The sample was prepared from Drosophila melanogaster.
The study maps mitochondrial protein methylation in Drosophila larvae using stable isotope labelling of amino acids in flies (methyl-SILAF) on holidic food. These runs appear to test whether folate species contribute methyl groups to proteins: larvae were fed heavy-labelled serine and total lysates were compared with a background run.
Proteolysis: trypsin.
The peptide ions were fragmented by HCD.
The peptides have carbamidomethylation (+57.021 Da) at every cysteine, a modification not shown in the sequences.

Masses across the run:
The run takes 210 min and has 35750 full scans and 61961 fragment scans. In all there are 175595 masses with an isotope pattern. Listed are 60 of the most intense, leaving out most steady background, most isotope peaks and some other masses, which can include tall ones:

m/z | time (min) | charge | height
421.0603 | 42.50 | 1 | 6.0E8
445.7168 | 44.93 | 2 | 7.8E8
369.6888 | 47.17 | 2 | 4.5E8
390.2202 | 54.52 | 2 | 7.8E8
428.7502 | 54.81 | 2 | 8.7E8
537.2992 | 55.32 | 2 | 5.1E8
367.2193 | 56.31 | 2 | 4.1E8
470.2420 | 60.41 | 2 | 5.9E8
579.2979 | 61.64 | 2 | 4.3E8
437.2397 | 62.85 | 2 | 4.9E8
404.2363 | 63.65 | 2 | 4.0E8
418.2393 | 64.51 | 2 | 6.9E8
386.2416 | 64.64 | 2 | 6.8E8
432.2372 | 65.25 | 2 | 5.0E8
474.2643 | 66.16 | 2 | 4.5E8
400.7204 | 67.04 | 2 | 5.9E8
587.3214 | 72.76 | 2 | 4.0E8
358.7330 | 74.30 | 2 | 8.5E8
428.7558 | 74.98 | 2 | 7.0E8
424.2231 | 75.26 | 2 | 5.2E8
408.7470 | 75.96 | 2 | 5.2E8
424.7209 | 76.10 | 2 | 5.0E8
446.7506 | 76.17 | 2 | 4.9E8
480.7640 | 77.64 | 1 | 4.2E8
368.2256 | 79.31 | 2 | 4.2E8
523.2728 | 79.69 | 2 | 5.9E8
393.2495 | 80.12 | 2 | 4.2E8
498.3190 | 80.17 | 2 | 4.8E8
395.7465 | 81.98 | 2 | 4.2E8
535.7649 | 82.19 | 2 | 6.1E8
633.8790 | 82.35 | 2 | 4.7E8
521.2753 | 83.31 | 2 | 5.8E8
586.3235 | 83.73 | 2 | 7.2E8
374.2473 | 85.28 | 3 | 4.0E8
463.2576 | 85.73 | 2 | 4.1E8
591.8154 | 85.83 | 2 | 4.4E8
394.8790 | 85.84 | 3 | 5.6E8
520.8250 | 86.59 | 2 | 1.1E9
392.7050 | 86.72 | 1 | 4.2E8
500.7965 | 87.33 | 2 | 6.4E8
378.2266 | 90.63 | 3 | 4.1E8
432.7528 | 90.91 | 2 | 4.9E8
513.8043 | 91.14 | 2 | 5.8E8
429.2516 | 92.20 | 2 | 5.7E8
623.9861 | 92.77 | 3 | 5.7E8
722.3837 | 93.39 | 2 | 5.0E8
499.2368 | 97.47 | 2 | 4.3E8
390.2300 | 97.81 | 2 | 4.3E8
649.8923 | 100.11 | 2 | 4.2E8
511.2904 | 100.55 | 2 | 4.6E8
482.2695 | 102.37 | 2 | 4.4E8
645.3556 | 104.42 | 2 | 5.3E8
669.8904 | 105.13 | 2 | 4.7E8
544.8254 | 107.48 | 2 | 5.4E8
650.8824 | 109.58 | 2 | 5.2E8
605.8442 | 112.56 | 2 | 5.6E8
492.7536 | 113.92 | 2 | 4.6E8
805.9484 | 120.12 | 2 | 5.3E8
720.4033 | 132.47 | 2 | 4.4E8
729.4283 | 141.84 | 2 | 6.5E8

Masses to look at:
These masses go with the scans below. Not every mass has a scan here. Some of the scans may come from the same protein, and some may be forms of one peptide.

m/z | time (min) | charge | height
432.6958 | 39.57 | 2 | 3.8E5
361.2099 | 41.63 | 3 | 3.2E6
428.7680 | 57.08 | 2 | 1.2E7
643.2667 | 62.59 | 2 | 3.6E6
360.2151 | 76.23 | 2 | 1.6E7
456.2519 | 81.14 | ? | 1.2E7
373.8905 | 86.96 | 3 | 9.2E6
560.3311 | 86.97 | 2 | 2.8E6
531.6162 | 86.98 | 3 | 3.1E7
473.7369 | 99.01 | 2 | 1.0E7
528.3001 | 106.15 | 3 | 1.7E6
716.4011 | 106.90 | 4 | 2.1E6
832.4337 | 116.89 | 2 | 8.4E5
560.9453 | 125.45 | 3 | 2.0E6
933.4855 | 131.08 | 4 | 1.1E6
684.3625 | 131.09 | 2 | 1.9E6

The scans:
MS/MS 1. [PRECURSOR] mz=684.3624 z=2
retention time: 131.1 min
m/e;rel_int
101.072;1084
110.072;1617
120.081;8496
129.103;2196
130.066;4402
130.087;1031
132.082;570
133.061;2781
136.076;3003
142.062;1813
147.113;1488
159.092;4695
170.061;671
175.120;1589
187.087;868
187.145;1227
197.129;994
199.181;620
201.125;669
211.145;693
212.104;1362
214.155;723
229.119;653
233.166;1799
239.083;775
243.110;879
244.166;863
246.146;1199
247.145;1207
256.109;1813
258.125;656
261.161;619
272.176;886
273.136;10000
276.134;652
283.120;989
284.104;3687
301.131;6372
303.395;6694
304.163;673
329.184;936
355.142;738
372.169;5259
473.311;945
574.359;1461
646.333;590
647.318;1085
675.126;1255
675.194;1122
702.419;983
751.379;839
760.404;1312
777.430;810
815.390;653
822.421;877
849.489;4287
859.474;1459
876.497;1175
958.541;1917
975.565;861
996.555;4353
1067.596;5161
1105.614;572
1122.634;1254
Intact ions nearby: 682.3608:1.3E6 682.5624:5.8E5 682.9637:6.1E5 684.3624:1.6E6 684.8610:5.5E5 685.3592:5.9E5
Ions assigned: y1+ +K at 147.113 | y4+ +NLV at 473.311 | y5+ +T at 574.359 | y6+ +Q at 702.419 | y7+ +F at 849.489 | y8+ +F at 996.555 | y9+ +A at 1067.596 | b2+ +NW at 301.131 | b3+ +A at 372.169 | y1-H2O+ at 129.103 | y1-NH3+ at 130.087 | b2-H2O+ at 283.120 | b2-NH3+ at 284.104 | b3-NH3+ at 355.142 | a2+ at 273.136 | internal WA at 258.125 | internal FQ at 276.134 | internal TNL at 329.184 | Q immonium at 101.072 | F immonium at 120.081 | W immonium at 159.092
Call: NWAFFQTNLVK (confident, 99%)
From: NADP-retinol dehydrogenase (CG2064-RA, C1C590)

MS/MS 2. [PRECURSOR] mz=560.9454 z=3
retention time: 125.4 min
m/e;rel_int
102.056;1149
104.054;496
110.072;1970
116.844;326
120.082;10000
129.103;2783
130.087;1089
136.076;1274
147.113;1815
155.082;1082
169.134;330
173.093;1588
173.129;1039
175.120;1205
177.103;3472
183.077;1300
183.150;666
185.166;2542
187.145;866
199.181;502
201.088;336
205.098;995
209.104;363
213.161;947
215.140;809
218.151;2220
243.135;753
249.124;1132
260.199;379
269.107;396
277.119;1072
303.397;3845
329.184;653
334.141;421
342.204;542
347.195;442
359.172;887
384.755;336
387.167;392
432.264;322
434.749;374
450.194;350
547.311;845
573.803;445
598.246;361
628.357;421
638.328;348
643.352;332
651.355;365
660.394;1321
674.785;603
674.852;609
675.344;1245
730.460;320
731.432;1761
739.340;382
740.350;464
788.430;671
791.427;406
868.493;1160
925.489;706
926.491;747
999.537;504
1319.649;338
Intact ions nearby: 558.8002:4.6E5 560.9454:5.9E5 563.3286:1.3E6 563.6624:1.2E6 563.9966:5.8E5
Ions assigned: y1+ +K at 147.113 | y2+ +A at 218.151 | y3+ +E at 347.195 | y5+ +SI at 547.311 | y6+ +L at 660.394 | y7+ +A at 731.432 | y8+ +H at 868.493 | y8++ at 434.749 | y9+ +M at 999.537 | y10++ +F at 573.803 | y11++ +E at 638.328 | b2+ +EA at 201.088 | y1-H2O+ at 129.103 | y1-NH3+ at 130.087 | y3-H2O+ at 329.184 | b2-H2O+ at 183.077 | b4-H2O+ at 387.167 | a1+ at 102.056 | a2+ at 173.093 | internal GF-CO at 177.103 | internal GF at 205.098 | internal HA at 209.104 | internal IE-CO at 215.140 | internal IE at 243.135 | internal FE-CO at 249.124 | internal MH at 269.107 | internal FE at 277.119 | internal GFE at 334.141 | M immonium at 104.054 | H immonium at 110.072 | F immonium at 120.082
Call: EAGFEFMHALSIEAK at M+1 (confident, 99%)
From: BolA-like protein DDB_G0274169 (CG13621, Q9VC53)

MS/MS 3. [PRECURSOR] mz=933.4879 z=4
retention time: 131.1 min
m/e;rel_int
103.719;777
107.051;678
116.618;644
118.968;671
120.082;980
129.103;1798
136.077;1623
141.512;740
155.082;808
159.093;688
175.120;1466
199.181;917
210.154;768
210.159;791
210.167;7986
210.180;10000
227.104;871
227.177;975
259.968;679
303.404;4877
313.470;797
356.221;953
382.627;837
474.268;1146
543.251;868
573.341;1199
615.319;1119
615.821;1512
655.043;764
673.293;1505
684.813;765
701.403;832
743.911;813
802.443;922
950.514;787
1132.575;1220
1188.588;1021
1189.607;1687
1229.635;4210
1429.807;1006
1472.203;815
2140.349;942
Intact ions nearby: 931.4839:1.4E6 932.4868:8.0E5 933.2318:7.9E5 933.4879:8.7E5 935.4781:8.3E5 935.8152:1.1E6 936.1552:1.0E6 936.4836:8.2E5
Ions assigned: y1+ +R at 175.120 | y4+ +AVE at 474.268 | y5+ +V at 573.341 | y6+ +Q at 701.403 | y7+ +T at 802.443 | y10+ +GSW at 1132.575 | y11+ +P at 1229.635 | y11++ at 615.319 | b2+ +LL at 227.177 | b3+ +E at 356.221 | b12+ at 1429.807 | a2+ at 199.181 | Y immonium at 136.077 | W immonium at 159.093 | y11++ isotope at 615.821
Call: LLEIDDKYGILRPGDTVLECGAAPGSWTQVAVER at M+2 (probable, 90%)
From: rRNA methyltransferase 2, mitochondrial (Mrm2, Q9VDT6)

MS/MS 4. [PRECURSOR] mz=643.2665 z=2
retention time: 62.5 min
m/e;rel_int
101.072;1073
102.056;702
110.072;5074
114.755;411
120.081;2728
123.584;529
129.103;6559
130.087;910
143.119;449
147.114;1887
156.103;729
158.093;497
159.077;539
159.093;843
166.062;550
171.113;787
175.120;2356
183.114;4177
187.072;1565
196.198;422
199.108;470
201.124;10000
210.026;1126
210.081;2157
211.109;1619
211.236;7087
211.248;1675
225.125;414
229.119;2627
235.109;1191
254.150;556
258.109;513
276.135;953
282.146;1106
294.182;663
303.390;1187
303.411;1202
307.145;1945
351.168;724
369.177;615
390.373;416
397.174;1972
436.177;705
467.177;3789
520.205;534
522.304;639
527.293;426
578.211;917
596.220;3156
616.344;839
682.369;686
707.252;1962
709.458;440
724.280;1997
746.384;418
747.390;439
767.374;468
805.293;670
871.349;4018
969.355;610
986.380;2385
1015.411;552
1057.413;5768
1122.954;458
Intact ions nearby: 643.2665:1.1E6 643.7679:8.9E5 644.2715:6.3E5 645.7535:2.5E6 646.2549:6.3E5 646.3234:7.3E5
Ions assigned: y1+ +K at 147.114 | y2+ +C at 307.145 | y3+ +C at 467.177 | y4+ +E at 596.220 | y5+ +Q at 724.280 | y6+ +F at 871.349 | y6++ at 436.177 | y7+ +D at 986.380 | y8+ +A at 1057.413 | b2+ +EV at 229.119 | y1-H2O+ at 129.103 | y1-NH3+ at 130.087 | y4-H2O+ at 578.211 | y5-NH3+ at 707.252 | y7-NH3+ at 969.355 | y8-H2O++ at 520.205 | b2-H2O+ at 211.109 | b3-H2O+ at 282.146 | b4-H2O+ at 397.174 | a1+ at 102.056 | a2+ at 201.124 | internal VA-CO at 143.119 | internal AD-CO at 159.077 | internal VA at 171.113 | internal AD at 187.072 | internal QE at 258.109 | internal FQ at 276.135 | Q immonium at 101.072 | F immonium at 120.081
Call: EVADFQECCK (confident, 99%)
From: COX assembly mitochondrial protein (Dmel\CG17996, Q9VJJ1)

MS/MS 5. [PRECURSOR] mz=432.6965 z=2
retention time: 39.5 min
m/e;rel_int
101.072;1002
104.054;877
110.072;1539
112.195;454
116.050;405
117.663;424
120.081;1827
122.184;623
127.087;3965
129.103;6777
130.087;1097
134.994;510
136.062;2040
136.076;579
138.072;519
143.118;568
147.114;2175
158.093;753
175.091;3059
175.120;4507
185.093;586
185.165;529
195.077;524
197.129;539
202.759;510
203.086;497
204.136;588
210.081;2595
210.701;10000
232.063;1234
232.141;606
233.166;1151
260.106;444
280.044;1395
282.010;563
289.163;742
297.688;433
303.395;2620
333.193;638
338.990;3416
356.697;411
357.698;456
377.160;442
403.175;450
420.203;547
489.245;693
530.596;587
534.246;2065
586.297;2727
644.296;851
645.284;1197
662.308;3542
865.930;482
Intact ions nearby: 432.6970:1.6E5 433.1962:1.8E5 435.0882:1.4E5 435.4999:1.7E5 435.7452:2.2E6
Ions assigned: y1+ +R at 175.120 | y2+ +N at 289.163 | y3+ +M at 420.203 | y4+ +N at 534.246 | y5+ +Q at 662.308 | b2+ +AM at 203.086 | y1-NH3+ at 158.093 | y3-NH3+ at 403.175 | y5-NH3+ at 645.284 | a2+ at 175.091 | Q immonium at 101.072 | M immonium at 104.054
Call: AMQNMNR (confident, 99%)
From: RH72336p (Vps2, Q9VBI3)

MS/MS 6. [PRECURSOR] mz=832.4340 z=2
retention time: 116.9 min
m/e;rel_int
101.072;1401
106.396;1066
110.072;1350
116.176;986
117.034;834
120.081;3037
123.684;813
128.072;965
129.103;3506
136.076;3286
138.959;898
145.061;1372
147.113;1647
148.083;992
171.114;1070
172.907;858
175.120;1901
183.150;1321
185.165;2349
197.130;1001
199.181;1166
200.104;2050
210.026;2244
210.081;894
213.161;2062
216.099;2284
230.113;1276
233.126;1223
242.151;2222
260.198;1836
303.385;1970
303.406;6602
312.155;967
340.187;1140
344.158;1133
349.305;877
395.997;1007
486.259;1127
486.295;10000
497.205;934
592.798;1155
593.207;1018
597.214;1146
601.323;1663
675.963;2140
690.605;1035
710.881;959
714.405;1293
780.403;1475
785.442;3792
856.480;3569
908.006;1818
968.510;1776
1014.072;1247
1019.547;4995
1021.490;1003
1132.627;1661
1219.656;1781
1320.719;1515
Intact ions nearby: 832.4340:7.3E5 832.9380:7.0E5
Ions assigned: y1+ +K at 147.113 | y2+ +L at 260.198 | y4+ +PE at 486.295 | y5+ +D at 601.323 | y6+ +L at 714.405 | y7+ +A at 785.442 | y8+ +A at 856.480 | y9+ +Y at 1019.547 | y10+ +I at 1132.627 | y11+ +S at 1219.656 | y12+ +T at 1320.719 | b2+ +SG at 145.061 | b3+ +A at 216.099 | b4+ +Q at 344.158 | y1-H2O+ at 129.103 | y15-NH3++ at 780.403 | internal PEL at 340.187 | Q immonium at 101.072 | Y immonium at 136.076
Call: SGAQTSIYAALDPELK (confident, 99%)
From: NADP-retinol dehydrogenase (CG2064-RA, C1C590)

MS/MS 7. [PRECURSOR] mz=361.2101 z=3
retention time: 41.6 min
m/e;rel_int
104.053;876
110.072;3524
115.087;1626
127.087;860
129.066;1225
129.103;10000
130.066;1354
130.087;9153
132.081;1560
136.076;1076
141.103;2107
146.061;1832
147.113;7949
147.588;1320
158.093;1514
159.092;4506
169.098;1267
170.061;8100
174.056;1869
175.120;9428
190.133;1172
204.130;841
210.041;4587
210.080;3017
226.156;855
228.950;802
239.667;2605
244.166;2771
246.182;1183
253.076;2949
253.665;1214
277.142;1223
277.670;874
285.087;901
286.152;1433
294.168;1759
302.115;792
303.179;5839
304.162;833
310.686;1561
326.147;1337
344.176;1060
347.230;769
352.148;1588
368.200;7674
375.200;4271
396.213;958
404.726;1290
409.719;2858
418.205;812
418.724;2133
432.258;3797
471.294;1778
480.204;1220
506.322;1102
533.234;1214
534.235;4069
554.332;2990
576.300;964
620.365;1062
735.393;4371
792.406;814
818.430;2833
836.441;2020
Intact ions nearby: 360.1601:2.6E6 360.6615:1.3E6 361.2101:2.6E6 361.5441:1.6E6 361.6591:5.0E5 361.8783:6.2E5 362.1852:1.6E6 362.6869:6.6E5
Ions assigned: y1+ +K at 147.113 | y2+ +V at 246.182 | y3+ +T at 347.230 | y5+ +ND at 576.300 | b2+ +HR at 294.168 | b2++ at 147.588 | b3++ +L at 204.130 | b4+ +V at 506.322 | b4++ at 253.665 | b5+ +N at 620.365 | b5++ at 310.686 | b6+ +D at 735.393 | b6++ at 368.200 | b7+ +T at 836.441 | b7++ at 418.724 | y1-H2O+ at 129.103 | y1-NH3+ at 130.087 | b2-NH3+ at 277.142 | b7-H2O+ at 818.430 | b7-H2O++ at 409.719 | H immonium at 110.072
Call: HRLVNDTVK (confident, 99%)
From: BolA-like protein DDB_G0274169 (CG13621, Q9VC53)

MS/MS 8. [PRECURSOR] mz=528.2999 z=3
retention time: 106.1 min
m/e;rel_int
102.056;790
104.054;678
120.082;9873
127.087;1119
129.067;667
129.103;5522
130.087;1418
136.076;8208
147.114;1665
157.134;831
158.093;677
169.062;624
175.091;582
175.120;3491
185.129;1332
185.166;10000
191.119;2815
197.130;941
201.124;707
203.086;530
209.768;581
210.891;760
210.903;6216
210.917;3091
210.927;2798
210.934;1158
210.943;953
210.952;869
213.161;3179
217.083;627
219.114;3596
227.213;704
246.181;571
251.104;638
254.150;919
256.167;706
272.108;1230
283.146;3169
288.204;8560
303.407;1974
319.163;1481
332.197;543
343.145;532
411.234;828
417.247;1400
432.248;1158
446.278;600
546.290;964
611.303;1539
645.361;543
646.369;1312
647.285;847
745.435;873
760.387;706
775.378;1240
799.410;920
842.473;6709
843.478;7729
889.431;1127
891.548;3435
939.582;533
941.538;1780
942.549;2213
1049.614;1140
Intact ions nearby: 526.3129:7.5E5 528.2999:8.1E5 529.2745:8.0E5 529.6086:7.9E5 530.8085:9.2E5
Ions assigned: y1+ +K at 147.114 | y2+ +V at 246.181 | y8+ at 891.548 | y8++ at 446.278 | y10+ +SA at 1049.614 | b2+ +FA at 219.114 | b3+ +L at 332.197 | y1-H2O+ at 129.103 | y1-NH3+ at 130.087 | b12-NH3++ at 611.303 | a2+ at 191.119 | internal ALA at 256.167 | internal PQAHLV at 646.369 | M immonium at 104.054 | F immonium at 120.082
Call: FALAMSAPQAHLVVK (probable, 90%)
From: rRNA methyltransferase 2, mitochondrial (Mrm2, Q9VDT6)

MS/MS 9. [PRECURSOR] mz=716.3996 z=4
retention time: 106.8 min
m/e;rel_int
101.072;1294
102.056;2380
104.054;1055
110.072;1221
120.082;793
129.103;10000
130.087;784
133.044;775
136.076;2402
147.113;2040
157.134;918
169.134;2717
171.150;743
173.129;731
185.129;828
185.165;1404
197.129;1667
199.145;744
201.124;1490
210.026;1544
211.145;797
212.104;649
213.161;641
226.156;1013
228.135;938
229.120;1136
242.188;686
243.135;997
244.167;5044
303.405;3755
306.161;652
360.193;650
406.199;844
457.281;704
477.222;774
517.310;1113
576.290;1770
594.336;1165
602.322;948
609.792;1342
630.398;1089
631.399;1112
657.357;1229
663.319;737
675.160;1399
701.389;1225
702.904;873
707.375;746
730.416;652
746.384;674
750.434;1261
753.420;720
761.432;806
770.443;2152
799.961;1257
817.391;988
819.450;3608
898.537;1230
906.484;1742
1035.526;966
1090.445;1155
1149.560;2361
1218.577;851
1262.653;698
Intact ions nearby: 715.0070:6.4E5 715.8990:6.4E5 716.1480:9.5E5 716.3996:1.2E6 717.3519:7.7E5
Ions assigned: y1+ +K at 147.113 | y2+ +P at 244.167 | y4+ +NV at 457.281 | y5+ +H at 594.336 | y7+ +PQ at 819.450 | y8+ +S at 906.484 | y9+ +E at 1035.526 | y10+ +N at 1149.560 | y11+ +I at 1262.653 | b6+ at 657.357 | b7+ +L at 770.443 | b8+ +K at 898.537 | b13++ at 750.434 | b14++ +V at 799.961 | y1-H2O+ at 129.103 | y1-NH3+ at 130.087 | y2-H2O+ at 226.156 | b7-NH3+ at 753.420 | internal PVY at 360.193 | internal YLE at 406.199 | internal PQHN at 477.222 | internal PQHNV at 576.290 | internal PVYLE at 602.322 | internal PVYLEV at 701.389 | Q immonium at 101.072 | E immonium at 102.056 | H immonium at 110.072 | Y immonium at 136.076
Call: KALNTELKPVYLEVINESPQHNVPK at M+2 (confident, 99%)
From: BolA-like protein DDB_G0274169 (CG13621, Q9VC53)

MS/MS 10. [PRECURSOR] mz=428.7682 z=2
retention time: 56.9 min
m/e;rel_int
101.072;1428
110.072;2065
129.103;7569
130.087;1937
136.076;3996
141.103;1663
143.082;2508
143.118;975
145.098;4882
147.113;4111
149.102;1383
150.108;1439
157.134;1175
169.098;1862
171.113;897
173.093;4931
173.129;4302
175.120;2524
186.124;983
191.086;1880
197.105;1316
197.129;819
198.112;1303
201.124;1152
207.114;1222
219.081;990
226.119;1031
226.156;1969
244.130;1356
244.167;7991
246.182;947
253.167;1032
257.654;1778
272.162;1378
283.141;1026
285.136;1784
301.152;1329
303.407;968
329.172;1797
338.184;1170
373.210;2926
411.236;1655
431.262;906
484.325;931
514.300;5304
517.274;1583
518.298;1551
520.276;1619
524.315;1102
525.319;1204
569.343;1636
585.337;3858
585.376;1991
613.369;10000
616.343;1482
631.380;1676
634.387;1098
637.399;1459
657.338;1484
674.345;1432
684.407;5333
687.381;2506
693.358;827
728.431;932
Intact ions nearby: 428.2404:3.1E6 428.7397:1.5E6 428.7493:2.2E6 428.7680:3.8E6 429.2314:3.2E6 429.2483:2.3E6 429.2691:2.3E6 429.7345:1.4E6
Ions assigned: y1+ +K at 147.113 | y2+ +P at 244.167 | y7+ at 728.431 | b2+ +KG at 186.124 | b5+ +QSL at 514.300 | b5++ at 257.654 | b6+ +V at 613.369 | y1-H2O+ at 129.103 | y1-NH3+ at 130.087 | y2-H2O+ at 226.156 | b2-NH3+ at 169.098 | a6+ at 585.376 | Q immonium at 101.072
Call: KGQSLVPK (likely, 65%)
From: FI04003p (CG1371-RA, B9EQR0), if the peptide is right

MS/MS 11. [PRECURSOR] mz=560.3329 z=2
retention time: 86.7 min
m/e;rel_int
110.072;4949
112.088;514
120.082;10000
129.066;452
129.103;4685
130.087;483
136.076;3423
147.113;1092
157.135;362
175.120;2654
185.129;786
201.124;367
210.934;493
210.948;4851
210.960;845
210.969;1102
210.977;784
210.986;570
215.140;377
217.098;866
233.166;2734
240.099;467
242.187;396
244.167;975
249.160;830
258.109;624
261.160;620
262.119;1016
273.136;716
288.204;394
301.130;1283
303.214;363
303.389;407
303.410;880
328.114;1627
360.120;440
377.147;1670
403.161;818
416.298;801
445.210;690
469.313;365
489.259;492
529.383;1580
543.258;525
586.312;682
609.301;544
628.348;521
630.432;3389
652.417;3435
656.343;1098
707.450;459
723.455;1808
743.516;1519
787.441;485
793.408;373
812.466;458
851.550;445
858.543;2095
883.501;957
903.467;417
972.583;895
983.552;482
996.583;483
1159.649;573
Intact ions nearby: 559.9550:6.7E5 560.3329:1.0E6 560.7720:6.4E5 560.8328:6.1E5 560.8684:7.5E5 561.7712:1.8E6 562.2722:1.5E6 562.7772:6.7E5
Ions assigned: y1+ +R at 175.120 | y2+ +K at 303.214 | y3+ +I at 416.298 | y4+ +L at 529.383 | y5+ +T at 630.432 | y6+ +L at 743.516 | y7+ +D at 858.543 | y8+ +N at 972.583 | b2+ +FN at 262.119 | b3+ +D at 377.147 | b3-NH3+ at 360.120 | R-NH3 immonium at 112.088 | F immonium at 120.082
Call: FNDLTLIKR (confident, 99%)
From: BolA-like protein DDB_G0274169 (CG13621, Q9VC53)

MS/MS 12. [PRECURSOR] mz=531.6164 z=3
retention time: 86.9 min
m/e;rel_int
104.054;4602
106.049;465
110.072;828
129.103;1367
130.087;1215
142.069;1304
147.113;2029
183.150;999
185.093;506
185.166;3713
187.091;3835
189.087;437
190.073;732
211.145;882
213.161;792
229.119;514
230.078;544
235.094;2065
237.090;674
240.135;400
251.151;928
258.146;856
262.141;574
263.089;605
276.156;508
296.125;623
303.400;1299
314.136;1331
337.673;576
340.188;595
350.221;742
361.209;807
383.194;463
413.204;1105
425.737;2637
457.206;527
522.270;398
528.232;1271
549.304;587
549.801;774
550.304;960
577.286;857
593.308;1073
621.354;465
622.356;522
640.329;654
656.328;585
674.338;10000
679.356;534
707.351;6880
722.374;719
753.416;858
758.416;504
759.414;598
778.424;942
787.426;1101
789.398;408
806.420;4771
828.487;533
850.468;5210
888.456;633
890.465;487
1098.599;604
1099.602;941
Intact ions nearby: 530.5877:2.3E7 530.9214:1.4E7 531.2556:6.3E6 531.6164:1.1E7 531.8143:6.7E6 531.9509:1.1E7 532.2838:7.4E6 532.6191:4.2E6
Ions assigned: none
Call: unknown

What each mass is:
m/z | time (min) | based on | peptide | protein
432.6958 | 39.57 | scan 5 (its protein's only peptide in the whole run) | AMQNMNR | Vps2 (rests on one peptide)
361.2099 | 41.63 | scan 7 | HRLVNDTVK | BolA-like protein DDB_G0274169 (Q9VC53)
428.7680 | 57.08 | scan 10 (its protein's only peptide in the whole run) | KGQSLVPK (uncertain) | FI04003p (B9EQR0), if the peptide is right (rests on one peptide)
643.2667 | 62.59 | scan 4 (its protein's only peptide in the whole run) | EVADFQECCK | COX assembly mitochondrial protein (Q9VJJ1) (rests on one peptide)
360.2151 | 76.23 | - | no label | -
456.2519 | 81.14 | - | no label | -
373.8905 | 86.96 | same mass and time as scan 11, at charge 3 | FNDLTLIKR | BolA-like protein DDB_G0274169 (Q9VC53)
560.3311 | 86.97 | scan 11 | FNDLTLIKR | BolA-like protein DDB_G0274169 (Q9VC53)
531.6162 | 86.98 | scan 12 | no label | -
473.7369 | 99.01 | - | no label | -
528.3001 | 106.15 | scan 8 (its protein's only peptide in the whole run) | FALAMSAPQAHLVVK | Mrm2 (rests on one peptide)
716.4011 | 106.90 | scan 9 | KALNTELKPVYLEVINESPQHNVPK at M+2 | BolA-like protein DDB_G0274169 (Q9VC53)
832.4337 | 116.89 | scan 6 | SGAQTSIYAALDPELK | NADP-retinol dehydrogenase (C1C590)
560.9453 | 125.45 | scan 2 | EAGFEFMHALSIEAK at M+1 | BolA-like protein DDB_G0274169 (Q9VC53)
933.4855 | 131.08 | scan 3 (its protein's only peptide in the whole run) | LLEIDDKYGILRPGDTVLECGAAPGSWTQVAVER at M+2 | Mrm2 (rests on one peptide)
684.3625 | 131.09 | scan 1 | NWAFFQTNLVK | NADP-retinol dehydrogenase (C1C590)

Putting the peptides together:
- Scans 1 and 6: 2 peptides of NADP-retinol dehydrogenase (CG2064-RA, C1C590). These scans cover residues 263-273 and 289-304 of its 349 residues.
- Scans 2, 7, 9 and 11: 4 peptides of BolA-like protein DDB_G0274169 (CG13621, Q9VC53). These scans cover residues 52-76, 91-108 and 113-127 of its 150 residues.
- Scans 3 and 8: 2 peptides of rRNA methyltransferase 2, mitochondrial (Mrm2, Q9VDT6). These scans cover residues 67-100 and 187-201 of its 250 residues.